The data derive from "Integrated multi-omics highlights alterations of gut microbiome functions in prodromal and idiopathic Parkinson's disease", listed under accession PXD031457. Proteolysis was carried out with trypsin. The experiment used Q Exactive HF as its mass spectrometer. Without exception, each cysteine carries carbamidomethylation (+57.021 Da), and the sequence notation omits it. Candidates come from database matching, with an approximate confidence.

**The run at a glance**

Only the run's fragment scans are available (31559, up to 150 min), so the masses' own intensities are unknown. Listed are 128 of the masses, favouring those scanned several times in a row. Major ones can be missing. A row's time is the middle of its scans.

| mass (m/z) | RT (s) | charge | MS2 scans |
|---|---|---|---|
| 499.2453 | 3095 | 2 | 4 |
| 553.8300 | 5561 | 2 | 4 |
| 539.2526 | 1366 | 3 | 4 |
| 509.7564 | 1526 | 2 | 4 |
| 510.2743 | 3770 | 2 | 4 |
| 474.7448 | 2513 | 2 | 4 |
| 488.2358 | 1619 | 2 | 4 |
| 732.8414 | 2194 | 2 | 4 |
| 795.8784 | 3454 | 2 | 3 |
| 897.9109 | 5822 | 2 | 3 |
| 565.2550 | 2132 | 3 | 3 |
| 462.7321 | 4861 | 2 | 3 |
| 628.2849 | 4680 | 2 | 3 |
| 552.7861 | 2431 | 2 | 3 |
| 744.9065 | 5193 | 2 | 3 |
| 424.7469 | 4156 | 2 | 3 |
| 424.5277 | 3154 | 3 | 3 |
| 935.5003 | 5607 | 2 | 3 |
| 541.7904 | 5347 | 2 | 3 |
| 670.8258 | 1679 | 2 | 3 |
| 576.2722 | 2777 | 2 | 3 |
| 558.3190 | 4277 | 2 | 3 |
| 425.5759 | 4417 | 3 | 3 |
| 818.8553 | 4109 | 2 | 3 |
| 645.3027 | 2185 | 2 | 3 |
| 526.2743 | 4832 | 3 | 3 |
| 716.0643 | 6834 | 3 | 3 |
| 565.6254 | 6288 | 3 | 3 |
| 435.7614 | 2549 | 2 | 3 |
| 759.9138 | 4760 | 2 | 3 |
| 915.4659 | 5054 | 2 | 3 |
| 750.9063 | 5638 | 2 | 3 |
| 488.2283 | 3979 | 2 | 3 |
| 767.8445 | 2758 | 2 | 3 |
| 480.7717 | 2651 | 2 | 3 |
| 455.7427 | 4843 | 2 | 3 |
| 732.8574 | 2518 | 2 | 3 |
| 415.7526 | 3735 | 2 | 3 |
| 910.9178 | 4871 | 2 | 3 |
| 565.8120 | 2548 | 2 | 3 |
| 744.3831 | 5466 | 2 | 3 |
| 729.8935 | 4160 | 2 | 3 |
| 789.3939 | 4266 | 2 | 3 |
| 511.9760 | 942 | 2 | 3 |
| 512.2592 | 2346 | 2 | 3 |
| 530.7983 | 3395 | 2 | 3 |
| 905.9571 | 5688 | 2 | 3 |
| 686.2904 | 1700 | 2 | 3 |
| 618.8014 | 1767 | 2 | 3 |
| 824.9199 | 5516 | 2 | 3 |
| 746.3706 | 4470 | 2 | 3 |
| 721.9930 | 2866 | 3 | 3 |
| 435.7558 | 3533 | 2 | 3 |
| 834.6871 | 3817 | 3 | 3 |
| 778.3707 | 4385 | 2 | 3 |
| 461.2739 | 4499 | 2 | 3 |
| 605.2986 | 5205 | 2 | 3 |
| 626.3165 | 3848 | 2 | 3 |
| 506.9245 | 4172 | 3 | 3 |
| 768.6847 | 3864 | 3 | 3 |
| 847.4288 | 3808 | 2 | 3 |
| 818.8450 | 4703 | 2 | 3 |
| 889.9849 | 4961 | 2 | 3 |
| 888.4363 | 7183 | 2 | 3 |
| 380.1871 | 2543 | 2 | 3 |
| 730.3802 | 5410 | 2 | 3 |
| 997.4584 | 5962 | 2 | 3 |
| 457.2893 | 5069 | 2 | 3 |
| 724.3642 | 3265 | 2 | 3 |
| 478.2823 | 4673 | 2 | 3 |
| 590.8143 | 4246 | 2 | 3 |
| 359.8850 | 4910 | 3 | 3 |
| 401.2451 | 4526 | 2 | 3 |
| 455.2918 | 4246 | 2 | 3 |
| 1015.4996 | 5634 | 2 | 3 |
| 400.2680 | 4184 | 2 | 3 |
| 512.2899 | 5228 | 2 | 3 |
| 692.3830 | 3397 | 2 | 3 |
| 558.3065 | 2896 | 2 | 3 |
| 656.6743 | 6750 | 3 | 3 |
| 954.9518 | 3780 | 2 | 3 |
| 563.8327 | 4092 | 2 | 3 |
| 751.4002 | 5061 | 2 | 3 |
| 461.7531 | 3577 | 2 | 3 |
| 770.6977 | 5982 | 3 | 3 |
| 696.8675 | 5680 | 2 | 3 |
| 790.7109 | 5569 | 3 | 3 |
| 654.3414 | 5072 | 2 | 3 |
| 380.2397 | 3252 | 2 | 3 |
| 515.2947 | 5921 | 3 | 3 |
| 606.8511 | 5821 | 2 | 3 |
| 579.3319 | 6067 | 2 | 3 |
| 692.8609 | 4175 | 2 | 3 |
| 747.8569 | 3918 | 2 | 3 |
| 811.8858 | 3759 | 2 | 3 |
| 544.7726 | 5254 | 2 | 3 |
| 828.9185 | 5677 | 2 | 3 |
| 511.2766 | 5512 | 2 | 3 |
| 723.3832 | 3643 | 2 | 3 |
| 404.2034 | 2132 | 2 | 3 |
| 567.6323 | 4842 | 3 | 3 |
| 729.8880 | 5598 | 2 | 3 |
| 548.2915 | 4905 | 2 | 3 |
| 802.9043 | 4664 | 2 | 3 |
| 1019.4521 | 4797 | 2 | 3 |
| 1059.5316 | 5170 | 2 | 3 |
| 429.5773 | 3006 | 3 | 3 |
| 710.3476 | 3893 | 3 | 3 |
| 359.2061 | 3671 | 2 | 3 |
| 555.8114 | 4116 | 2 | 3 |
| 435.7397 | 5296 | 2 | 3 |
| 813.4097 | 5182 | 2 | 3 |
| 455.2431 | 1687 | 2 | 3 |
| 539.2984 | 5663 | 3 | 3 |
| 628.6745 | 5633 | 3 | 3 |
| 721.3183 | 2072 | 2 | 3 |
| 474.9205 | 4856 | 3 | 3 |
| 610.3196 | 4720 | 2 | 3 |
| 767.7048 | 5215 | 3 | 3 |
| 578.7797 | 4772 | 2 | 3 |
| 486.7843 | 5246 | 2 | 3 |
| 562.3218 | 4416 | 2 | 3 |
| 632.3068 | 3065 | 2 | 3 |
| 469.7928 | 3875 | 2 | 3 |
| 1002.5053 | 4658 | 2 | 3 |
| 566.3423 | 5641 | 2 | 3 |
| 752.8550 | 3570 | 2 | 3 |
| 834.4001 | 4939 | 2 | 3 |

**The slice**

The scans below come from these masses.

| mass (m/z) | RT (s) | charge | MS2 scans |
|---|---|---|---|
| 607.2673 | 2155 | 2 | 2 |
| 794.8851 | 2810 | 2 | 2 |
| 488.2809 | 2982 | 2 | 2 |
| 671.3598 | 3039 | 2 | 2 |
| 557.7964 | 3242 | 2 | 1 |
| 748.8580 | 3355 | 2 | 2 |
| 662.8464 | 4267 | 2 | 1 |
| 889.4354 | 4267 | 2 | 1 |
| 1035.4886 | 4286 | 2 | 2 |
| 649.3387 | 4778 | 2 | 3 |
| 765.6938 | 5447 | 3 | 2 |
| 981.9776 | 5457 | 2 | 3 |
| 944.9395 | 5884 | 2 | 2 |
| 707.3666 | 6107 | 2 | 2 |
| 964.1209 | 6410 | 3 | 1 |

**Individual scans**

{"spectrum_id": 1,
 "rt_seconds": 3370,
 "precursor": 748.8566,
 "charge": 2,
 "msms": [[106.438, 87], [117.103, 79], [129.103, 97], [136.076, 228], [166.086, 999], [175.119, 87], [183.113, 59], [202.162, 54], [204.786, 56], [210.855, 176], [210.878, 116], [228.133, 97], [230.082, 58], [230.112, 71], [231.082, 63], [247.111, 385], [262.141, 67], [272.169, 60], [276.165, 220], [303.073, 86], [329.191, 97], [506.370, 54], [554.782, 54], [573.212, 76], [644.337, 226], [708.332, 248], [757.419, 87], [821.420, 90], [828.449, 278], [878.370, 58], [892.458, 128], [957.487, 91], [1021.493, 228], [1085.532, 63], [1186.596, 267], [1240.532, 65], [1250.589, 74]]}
Matched peaks:
  175.119 y1 +R
  276.165 y2 +T
  708.332 y6
  821.420 y7 +L
  892.458 y8 +A
  1021.493 y9 +E
  1250.589 y11 +TQ
  247.111 b2 +VM[Oxidation]
  644.337 y6-CH4SO
  757.419 y7-CH4SO
  183.113 b2-CH4SO
Candidate: VM[Oxidation]TQEALGM[Oxidation]VETR (99%)

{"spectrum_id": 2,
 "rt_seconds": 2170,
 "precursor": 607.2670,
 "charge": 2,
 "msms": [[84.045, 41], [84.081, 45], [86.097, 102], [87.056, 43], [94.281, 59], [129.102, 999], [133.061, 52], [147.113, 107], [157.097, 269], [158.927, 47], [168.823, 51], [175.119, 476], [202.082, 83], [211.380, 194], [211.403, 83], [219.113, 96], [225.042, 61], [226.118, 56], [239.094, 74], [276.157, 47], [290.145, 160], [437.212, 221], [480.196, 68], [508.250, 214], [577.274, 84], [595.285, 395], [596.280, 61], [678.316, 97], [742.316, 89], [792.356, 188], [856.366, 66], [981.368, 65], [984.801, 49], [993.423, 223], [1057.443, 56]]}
Matched peaks:
  175.119 y1 +R
  290.145 y2 +D
  437.212 y3 +F
  508.250 y4 +A
  595.285 y5 +S
  742.316 y6 +M[Oxidation]
  856.366 y7 +N
  1057.443 y9 +SN
  157.097 b2 +GV
  577.274 y5-H2O
  678.316 y6-CH4SO
  792.356 y7-CH4SO
  226.118 b3-H2O
  129.102 a2
  202.082 internal SN
  219.113 internal AF
  87.056 immonium N
Candidate: GVSNNM[Oxidation]SAFDR (99%)

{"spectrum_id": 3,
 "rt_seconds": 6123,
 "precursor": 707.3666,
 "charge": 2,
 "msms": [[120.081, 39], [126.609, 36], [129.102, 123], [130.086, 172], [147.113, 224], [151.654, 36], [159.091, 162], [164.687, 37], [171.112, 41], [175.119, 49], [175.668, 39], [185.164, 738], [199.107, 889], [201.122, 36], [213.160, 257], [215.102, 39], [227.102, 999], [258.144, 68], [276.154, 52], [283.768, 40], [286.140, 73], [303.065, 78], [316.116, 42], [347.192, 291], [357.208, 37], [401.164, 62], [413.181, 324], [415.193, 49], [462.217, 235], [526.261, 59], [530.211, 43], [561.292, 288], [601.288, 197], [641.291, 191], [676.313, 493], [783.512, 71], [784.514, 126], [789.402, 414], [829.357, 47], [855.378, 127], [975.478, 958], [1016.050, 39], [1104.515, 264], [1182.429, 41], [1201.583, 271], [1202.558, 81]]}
Matched peaks:
  147.113 y1 +K
  276.154 y2 +E
  347.192 y3 +A
  462.217 y4 +D
  561.292 y5 +V
  676.313 y6 +D
  789.402 y7 +L
  975.478 y8 +W
  1104.515 y9 +E
  1201.583 y10 +P
  601.288 y10^2
  213.160 b2 +IV
  129.102 y1-H2O
  130.086 y1-NH3
  258.144 y2-H2O
  185.164 a2
  199.107 internal PE-CO
  215.102 internal DV
  227.102 internal PE
  286.140 internal VDA
  316.116 internal DAE
  401.164 internal DVDA
  413.181 internal PEW
  641.291 internal PEWLD
  159.091 immonium W
Candidate: IVPEWLDVDAEK (99%)

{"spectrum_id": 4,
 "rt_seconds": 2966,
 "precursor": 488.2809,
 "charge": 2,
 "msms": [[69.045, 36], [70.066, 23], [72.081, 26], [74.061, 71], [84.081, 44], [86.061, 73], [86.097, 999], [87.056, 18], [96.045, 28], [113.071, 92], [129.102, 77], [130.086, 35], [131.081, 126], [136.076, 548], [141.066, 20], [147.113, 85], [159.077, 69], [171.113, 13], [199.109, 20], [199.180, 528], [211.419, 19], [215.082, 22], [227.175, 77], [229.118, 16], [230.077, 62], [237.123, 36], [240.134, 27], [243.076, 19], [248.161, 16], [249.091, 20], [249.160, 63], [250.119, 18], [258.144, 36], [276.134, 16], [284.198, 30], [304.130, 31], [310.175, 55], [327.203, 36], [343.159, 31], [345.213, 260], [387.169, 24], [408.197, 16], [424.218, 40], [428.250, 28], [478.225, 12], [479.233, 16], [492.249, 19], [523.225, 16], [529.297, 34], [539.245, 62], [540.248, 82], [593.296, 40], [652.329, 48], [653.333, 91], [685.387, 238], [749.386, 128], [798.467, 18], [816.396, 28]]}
Matched peaks:
  147.113 y1 +K
  248.161 y2 +T
  345.213 y3 +P
  492.249 y4 +M[Oxidation]
  593.296 y5 +T
  749.386 y7 +GV
  227.175 b2 +LI
  284.198 b3 +G
  129.102 y1-H2O
  130.086 y1-NH3
  327.203 y3-H2O
  428.250 y4-CH4SO
  529.297 y5-CH4SO
  685.387 y7-CH4SO
  798.467 y8-CH4SO
  199.180 a2
  171.113 internal IG
  199.109 internal PT
  240.134 internal GVT-H2O
  249.091 internal TM[Oxidation]
  258.144 internal GVT
  70.066 immonium P
  72.081 immonium V
  74.061 immonium T
  84.081 immonium K-NH3
  86.097 immonium L/I
Candidate: LIGVTM[Oxidation]PTK (99%)

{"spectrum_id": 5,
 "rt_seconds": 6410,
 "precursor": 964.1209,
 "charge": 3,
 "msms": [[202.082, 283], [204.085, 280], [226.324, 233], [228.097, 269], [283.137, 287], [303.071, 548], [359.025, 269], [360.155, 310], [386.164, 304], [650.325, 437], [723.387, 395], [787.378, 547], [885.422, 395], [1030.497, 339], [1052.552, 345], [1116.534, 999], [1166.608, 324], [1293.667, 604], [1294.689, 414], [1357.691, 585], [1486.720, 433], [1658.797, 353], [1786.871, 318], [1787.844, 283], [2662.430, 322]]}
Matched peaks:
  650.325 y5
  787.378 y6 +H
  1116.534 y9 +TEV
  1357.691 y12 +GAL
  1486.720 y13 +E
  1658.797 y15 +TA
  1786.871 y16 +Q
  1030.497 y19^2 +SSV
  360.155 b4
  723.387 y6-CH4SO
  885.422 y16-NH3^2
  228.097 b3-H2O
  202.082 internal SN
Candidate: ASSNAEDGVSSVQTAEGALTEVHSM[Oxidation]LQR (90%)

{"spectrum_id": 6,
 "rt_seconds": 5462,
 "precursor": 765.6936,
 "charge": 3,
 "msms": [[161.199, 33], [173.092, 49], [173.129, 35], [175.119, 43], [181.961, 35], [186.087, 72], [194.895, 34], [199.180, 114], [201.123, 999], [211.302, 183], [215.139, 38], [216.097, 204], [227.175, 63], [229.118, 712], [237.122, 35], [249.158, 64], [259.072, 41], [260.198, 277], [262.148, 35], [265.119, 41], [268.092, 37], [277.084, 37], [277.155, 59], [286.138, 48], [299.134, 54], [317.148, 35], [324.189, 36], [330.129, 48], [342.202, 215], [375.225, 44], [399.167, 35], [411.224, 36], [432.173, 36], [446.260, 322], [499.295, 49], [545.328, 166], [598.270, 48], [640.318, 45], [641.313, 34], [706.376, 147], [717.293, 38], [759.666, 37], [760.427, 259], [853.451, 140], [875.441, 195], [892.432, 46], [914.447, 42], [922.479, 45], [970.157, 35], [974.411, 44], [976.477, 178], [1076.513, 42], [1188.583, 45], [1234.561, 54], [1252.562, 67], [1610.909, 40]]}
Matched peaks:
  260.198 y2 +IK
  375.225 y3 +D
  446.260 y4 +A
  545.328 y5 +V
  760.427 y7 +SQ
  875.441 y8 +D
  976.477 y9 +T
  1252.562 y11 +EM[Oxidation]
  229.118 b2 +DL
  342.202 b3 +L
  914.447 b9
  1234.561 y11-H2O
  324.189 b3-H2O
  411.224 b4-H2O
  640.318 b6-H2O
  641.313 b6-NH3
  201.123 a2
  173.092 internal TA
  186.087 internal AN
  199.180 internal LL-CO
  216.097 internal SQ
  227.175 internal LL
  259.072 internal EM[Oxidation]-H2O
  277.084 internal EM[Oxidation]
  286.138 internal VAD
  299.134 internal SQT-H2O
  317.148 internal SQT
  330.129 internal AEE
  432.173 internal TDSQ
Candidate: DLLSQTANAEEM[Oxidation]TDSQVADIK (99%)

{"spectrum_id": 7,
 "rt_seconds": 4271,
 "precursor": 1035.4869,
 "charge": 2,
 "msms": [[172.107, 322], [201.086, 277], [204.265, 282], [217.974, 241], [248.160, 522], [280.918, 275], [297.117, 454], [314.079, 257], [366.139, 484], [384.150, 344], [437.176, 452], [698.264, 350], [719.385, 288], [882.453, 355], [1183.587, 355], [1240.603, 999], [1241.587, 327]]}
Matched peaks:
  248.160 y2 +TK
  719.385 y7
  882.453 y8 +Y
  1183.587 y11 +AET
  1240.603 y12 +G
  297.117 b3-NH3
  384.150 b4-NH3
  698.264 b7-H2O
  172.107 a2
  201.086 internal AE
Candidate: QANSAEDLGAETYTGEAITK at M+1 (90%)

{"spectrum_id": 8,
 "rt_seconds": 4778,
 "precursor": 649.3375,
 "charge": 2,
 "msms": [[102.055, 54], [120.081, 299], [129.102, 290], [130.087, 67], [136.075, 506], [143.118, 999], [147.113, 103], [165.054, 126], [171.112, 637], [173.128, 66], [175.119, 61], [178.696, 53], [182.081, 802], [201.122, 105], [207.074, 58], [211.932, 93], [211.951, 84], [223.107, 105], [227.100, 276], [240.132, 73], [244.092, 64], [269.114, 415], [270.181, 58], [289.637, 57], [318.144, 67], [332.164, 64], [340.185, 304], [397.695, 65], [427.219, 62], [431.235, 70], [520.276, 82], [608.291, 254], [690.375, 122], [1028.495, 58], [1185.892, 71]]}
Matched peaks:
  182.081 y1 +Y
  269.114 y2 +S
  608.291 y5 +PEL
  1028.495 y8 +EKY
  171.112 b2 +AV
  270.181 b3 +V
  690.375 b6 +EKY
  143.118 a2
  173.128 internal LS-CO
  201.122 internal LS
  227.100 internal PE
  340.185 internal PEL
  427.219 internal PELS
  520.276 internal VEKY
  102.055 immonium E
  136.075 immonium Y
Candidate: AVVEKYPELSY (99%)

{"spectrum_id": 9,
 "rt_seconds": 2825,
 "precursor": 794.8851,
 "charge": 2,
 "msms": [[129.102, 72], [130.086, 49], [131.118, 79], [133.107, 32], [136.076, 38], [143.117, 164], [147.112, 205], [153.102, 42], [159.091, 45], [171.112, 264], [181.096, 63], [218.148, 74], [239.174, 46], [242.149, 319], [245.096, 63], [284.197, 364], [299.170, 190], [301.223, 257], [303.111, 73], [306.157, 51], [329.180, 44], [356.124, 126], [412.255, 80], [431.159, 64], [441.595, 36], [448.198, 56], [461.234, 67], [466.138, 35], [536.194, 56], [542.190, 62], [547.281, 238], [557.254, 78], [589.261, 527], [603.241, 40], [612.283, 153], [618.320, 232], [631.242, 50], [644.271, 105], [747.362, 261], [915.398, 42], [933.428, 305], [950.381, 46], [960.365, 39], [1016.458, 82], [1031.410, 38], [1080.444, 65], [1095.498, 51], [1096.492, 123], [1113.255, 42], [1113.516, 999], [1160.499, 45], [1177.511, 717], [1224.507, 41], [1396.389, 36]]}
Matched peaks:
  147.112 y1 +K
  218.148 y2 +A
  547.281 y5 +SNQ
  618.320 y6 +A
  747.362 y7 +E
  933.428 y9 +GE
  1177.511 y11 +PM[Oxidation]
  589.261 y11^2
  171.112 b2 +LG
  284.197 b3 +I
  412.255 b4 +Q
  129.102 y1-H2O
  130.086 y1-NH3
  329.180 y3-NH3
  1016.458 y10-CH4SO
  1113.516 y11-CH4SO
  1160.499 y11-NH3
  153.102 b2-H2O
  143.117 a2
  242.149 internal IQ
  245.096 internal PM[Oxidation]
  299.170 internal GIQ
  431.159 internal PM[Oxidation]GE
  631.242 internal PM[Oxidation]GEEA
Candidate: LGIQPM[Oxidation]GEEASNQAK (99%)

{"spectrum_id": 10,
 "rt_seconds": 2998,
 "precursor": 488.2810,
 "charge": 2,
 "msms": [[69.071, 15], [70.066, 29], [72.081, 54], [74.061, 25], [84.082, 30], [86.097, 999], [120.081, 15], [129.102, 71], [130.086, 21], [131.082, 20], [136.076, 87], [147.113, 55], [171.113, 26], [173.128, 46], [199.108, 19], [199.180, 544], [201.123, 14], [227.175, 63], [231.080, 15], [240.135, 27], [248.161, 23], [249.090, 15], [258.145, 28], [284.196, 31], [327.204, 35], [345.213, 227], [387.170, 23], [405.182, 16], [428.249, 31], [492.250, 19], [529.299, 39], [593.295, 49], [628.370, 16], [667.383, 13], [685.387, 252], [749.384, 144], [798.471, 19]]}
The same precursor as scan 4. Recurring here: that scan's b2, b3, y1, y2, y3, y4, y5 and y7.
Matched peaks:
  147.113 y1 +K
  248.161 y2 +T
  345.213 y3 +P
  492.250 y4 +M[Oxidation]
  593.295 y5 +T
  749.384 y7 +GV
  227.175 b2 +LI
  284.196 b3 +G
  129.102 y1-H2O
  130.086 y1-NH3
  327.204 y3-H2O
  428.249 y4-CH4SO
  529.299 y5-CH4SO
  628.370 y6-CH4SO
  685.387 y7-CH4SO
  798.471 y8-CH4SO
  199.180 a2
  171.113 internal IG
  173.128 internal VT-CO
  199.108 internal PT
  201.123 internal VT
  231.080 internal TM[Oxidation]-H2O
  240.135 internal GVT-H2O
  249.090 internal TM[Oxidation]
  258.145 internal GVT
  405.182 internal GVTM[Oxidation]
  70.066 immonium P
  72.081 immonium V
  74.061 immonium T
  84.082 immonium K-NH3
  86.097 immonium L/I
Candidate: LIGVTM[Oxidation]PTK (99%)

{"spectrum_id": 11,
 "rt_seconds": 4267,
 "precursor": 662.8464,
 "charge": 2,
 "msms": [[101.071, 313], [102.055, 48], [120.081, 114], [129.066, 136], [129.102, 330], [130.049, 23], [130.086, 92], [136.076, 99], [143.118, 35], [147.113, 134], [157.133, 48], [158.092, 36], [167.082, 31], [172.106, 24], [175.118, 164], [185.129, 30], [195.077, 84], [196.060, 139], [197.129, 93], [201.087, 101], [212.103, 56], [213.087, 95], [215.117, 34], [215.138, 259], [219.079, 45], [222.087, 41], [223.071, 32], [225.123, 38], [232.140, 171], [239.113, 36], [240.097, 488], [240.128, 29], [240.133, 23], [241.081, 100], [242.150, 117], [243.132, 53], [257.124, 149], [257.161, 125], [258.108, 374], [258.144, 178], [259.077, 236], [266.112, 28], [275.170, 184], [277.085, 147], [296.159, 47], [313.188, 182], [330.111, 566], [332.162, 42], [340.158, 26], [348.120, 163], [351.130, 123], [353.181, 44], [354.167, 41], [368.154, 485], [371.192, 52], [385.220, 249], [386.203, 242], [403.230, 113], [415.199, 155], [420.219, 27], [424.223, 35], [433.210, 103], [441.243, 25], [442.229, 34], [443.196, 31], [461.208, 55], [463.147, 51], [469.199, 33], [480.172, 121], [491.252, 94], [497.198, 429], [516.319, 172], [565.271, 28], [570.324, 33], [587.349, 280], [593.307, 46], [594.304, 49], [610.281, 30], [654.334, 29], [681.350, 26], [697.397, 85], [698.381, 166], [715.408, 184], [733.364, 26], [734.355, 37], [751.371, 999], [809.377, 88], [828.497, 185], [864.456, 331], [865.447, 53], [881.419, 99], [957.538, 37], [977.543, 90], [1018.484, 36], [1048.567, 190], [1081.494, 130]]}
Matched peaks:
  147.113 y1 +K
  275.170 y2 +Q
  403.230 y3 +Q
  516.319 y4 +L
  587.349 y5 +A
  715.408 y6 +Q
  828.497 y7 +L
  957.538 y8 +E
  240.097 b2 +[Gln->pyro-Glu]-QQ
  368.154 b3 +Q
  497.198 b4 +E
  610.281 b5 +L
  809.377 b7 +QA
  129.102 y1-H2O
  130.086 y1-NH3
  257.161 y2-H2O
  258.144 y2-NH3
  385.220 y3-H2O
  386.203 y3-NH3
  570.324 y5-NH3
  698.381 y6-NH3
  222.087 b2-H2O
  223.071 b2-NH3
  351.130 b3-NH3
  480.172 b4-NH3
  212.103 a2
  340.158 a3
  469.199 a4
  654.334 prec-NH3^2
  313.188 internal LQA
  353.181 internal QEL-H2O
  371.192 internal QEL
  441.243 internal QALQ
  442.229 internal ELQA
  101.071 immonium Q
  102.055 immonium E
Candidate: [Gln->pyro-Glu]-QQQELQALQQK (99%)

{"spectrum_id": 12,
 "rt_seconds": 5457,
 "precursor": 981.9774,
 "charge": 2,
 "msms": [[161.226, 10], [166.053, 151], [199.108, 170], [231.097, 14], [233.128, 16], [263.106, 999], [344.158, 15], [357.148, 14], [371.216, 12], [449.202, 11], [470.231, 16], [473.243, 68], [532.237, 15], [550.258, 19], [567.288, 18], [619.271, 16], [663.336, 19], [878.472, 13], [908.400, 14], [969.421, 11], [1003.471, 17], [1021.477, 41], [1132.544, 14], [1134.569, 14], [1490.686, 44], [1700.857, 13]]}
Matched peaks:
  166.053 y1 +M[Oxidation]
  263.106 y2 +P
  473.243 y4 +PL
  619.271 b5
  908.400 b8 +TST
  1021.477 b9 +I
  1134.569 b10 +L
  1700.857 b16
  199.108 y2-CH4SO
  878.472 y9-CH4SO
  1003.471 b9-H2O
  357.148 internal GGQN
  449.202 internal PYTS
  663.336 internal PYTSTI
Candidate: DDKPYTSTILGGQNPLPM[Oxidation] (85%) or DDKPYTSTILGGQNPLP[Oxidation]M (5%)
The doubt is over which residue is modified.

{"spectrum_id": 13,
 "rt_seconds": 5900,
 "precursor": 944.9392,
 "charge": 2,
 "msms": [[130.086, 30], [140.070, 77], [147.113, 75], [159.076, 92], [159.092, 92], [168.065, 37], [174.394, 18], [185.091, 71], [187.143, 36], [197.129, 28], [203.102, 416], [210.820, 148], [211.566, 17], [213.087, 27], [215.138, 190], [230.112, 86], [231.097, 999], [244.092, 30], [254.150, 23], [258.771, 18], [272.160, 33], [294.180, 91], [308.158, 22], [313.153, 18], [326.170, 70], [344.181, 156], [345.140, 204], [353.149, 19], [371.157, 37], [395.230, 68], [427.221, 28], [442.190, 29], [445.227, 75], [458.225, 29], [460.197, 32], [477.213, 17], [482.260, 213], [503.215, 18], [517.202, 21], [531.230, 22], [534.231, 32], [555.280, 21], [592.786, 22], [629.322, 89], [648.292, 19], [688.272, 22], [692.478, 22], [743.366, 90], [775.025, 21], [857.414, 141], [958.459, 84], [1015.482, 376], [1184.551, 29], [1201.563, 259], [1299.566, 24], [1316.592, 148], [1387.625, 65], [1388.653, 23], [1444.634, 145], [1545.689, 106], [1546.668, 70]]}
Matched peaks:
  147.113 y1 +K
  294.180 y2 +F
  395.230 y3 +T
  482.260 y4 +S
  629.322 y5 +F
  743.366 y6 +N
  857.414 y7 +N
  958.459 y8 +T
  1015.482 y9 +G
  1201.563 y10 +W
  1316.592 y11 +D
  1387.625 y12 +A
  1444.634 y13 +G
  1545.689 y14 +T
  231.097 b2 +TE
  344.181 b3 +I
  445.227 b4 +T
  130.086 y1-NH3
  1299.566 y11-NH3
  213.087 b2-H2O
  326.170 b3-H2O
  427.221 b4-H2O
  555.280 b6-H2O
  203.102 a2
  159.076 internal TG
  187.143 internal IT-CO
  197.129 internal IT-H2O
  215.138 internal IT
  230.112 internal TGA
  244.092 internal GAD
  254.150 internal ITG-H2O
  272.160 internal ITG
  345.140 internal TGAD
  159.092 immonium W
Candidate: TEITGADWGTNNFSTFK (99%)

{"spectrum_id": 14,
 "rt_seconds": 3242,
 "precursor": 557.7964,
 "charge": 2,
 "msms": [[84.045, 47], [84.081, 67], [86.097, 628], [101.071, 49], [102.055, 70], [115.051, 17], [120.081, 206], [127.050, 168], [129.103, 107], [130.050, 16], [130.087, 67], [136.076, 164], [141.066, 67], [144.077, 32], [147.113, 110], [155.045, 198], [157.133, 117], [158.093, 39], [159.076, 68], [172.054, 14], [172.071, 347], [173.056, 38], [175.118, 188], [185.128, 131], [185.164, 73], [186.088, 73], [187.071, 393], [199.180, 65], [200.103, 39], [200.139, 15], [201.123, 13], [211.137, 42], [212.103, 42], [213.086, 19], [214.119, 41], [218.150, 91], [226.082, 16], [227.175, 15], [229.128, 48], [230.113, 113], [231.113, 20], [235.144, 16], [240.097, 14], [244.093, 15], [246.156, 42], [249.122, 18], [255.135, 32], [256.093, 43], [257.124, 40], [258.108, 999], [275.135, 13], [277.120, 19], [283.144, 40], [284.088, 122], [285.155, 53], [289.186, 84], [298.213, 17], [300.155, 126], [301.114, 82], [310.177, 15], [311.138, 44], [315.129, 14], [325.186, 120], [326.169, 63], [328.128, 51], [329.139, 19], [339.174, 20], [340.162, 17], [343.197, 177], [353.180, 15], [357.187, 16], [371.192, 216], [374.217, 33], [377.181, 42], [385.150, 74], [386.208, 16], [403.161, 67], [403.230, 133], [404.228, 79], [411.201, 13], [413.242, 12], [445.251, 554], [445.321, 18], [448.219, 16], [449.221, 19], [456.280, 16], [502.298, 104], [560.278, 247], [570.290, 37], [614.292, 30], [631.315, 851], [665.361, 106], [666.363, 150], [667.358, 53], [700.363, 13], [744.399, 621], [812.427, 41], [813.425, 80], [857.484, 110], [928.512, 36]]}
Matched peaks:
  175.118 y1 +R
  246.156 y2 +A
  374.217 y3 +Q
  445.251 y4 +A
  560.278 y5 +D
  631.315 y6 +A
  744.399 y7 +I
  857.484 y8 +L
  928.512 y9 +A
  187.071 b2 +AD
  258.108 b3 +A
  371.192 b4 +L
  158.093 y1-NH3
  229.128 y2-NH3
  357.187 y3-NH3
  614.292 y6-NH3
  240.097 b3-H2O
  353.180 b4-H2O
  159.076 a2
  230.113 a3
  343.197 a4
  157.133 internal AL-CO
  185.128 internal AL
  199.180 internal LI-CO
  200.103 internal AQ
  227.175 internal LI
  298.213 internal ALI
  300.155 internal DAL
  315.129 internal DAQ
  413.242 internal DALI
  84.045 immonium Q-NH3
  86.097 immonium L/I
  101.071 immonium Q
Candidate: ADALIADAQAR (99%)

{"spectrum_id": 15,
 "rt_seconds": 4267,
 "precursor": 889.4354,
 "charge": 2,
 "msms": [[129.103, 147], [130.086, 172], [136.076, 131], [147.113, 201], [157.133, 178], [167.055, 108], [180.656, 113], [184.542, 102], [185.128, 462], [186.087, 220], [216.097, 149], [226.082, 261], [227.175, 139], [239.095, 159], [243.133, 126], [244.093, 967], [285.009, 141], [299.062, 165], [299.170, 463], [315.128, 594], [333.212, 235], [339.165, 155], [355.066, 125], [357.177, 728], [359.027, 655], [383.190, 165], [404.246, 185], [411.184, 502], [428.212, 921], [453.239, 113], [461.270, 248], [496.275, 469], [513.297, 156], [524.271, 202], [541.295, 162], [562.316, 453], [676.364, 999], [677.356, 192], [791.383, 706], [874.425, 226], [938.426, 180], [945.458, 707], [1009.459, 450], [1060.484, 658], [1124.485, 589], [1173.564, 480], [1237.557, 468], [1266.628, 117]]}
Matched peaks:
  147.113 y1 +K
  333.212 y3 +SV
  404.246 y4 +A
  461.270 y5 +G
  562.316 y6 +T
  676.364 y7 +N
  791.383 y8 +N[Deamidated]
  938.426 y9 +M[Oxidation]
  1009.459 y10 +A
  1124.485 y11 +D
  1237.557 y12 +L
  185.128 b2 +LA
  299.170 b3 +N
  428.212 b4 +E
  541.295 b5 +L
  129.103 y1-H2O
  130.086 y1-NH3
  874.425 y9-CH4SO
  945.458 y10-CH4SO
  1060.484 y11-CH4SO
  1173.564 y12-CH4SO
  411.184 b4-NH3
  524.271 b5-NH3
  157.133 a2
  513.297 a5
  186.087 internal AN
  216.097 internal NT
  226.082 internal NE-H2O
  227.175 internal LL
  243.133 internal EL
  244.093 internal NE
  315.128 internal ANE
  339.165 internal NEL-H2O
  357.177 internal NEL
Candidate: LANELLDAM[Oxidation]N[Deamidated]NTGASVK (55%) or LANELLDAM[Oxidation]NN[Deamidated]TGASVK (45%)
The doubt is over which residue is modified.

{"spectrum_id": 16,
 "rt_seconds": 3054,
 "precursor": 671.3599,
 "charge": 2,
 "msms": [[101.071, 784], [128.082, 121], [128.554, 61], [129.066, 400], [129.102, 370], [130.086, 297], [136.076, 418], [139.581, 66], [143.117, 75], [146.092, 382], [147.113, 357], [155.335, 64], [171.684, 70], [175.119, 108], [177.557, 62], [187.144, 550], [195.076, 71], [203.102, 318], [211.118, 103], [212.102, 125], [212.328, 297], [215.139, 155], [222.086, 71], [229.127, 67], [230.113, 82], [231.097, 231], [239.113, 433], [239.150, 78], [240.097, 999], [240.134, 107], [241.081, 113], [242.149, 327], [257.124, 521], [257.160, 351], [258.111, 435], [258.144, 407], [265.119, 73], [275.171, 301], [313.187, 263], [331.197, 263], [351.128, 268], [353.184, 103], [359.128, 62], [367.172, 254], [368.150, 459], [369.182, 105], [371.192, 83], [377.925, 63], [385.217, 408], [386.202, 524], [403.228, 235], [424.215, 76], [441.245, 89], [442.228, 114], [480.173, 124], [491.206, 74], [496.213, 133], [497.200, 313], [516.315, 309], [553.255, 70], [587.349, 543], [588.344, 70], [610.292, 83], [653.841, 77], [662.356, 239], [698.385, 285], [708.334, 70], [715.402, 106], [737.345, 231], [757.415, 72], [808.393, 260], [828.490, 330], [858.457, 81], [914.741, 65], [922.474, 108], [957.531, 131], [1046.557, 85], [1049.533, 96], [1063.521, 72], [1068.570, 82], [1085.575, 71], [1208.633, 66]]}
Against scan 11, this peptide measures about 17.03 Da heavier. The peaks in common include scan 11's y1, y2, y3, y4, y5, y6, y7 and y8. Shifted by that mass: that scan's b2 to 257.124.
Matched peaks:
  147.113 y1 +K
  275.171 y2 +Q
  403.228 y3 +Q
  516.315 y4 +L
  587.349 y5 +A
  715.402 y6 +Q
  828.490 y7 +L
  957.531 y8 +E
  257.124 b2 +QQ
  129.102 y1-H2O
  130.086 y1-NH3
  257.160 y2-H2O
  258.144 y2-NH3
  385.217 y3-H2O
  386.202 y3-NH3
  698.385 y6-NH3
  1068.570 y9-NH3
  239.113 b2-H2O
  240.097 b2-NH3
  367.172 b3-H2O
  496.213 b4-H2O
  497.200 b4-NH3
  808.393 b7-H2O
  1049.533 b9-H2O
  101.071 a1
  229.127 a2
  662.356 prec-H2O^2
  242.149 internal LQ
  313.187 internal LQA
  371.192 internal QEL
  441.245 internal QALQ
  442.228 internal ELQA
Candidate: QQQELQALQQK (99%)

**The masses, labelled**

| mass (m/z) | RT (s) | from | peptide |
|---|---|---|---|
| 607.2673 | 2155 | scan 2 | GVSNNM[Oxidation]SAFDR |
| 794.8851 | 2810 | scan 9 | LGIQPM[Oxidation]GEEASNQAK |
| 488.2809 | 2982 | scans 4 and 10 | LIGVTM[Oxidation]PTK |
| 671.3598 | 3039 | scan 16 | QQQELQALQQK |
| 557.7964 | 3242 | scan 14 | ADALIADAQAR |
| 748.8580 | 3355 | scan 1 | VM[Oxidation]TQEALGM[Oxidation]VETR |
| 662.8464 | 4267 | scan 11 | [Gln->pyro-Glu]-QQQELQALQQK |
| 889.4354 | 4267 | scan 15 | LANELLDAM[Oxidation]N[Deamidated]NTGASVK (site uncertain) |
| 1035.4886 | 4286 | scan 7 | QANSAEDLGAETYTGEAITK at M+1 |
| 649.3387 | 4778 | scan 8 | AVVEKYPELSY |
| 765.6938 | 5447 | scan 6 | DLLSQTANAEEM[Oxidation]TDSQVADIK |
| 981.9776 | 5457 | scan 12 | DDKPYTSTILGGQNPLPM[Oxidation] (site uncertain) |
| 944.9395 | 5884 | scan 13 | TEITGADWGTNNFSTFK |
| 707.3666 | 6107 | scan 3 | IVPEWLDVDAEK |
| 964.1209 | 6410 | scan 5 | ASSNAEDGVSSVQTAEGALTEVHSM[Oxidation]LQR |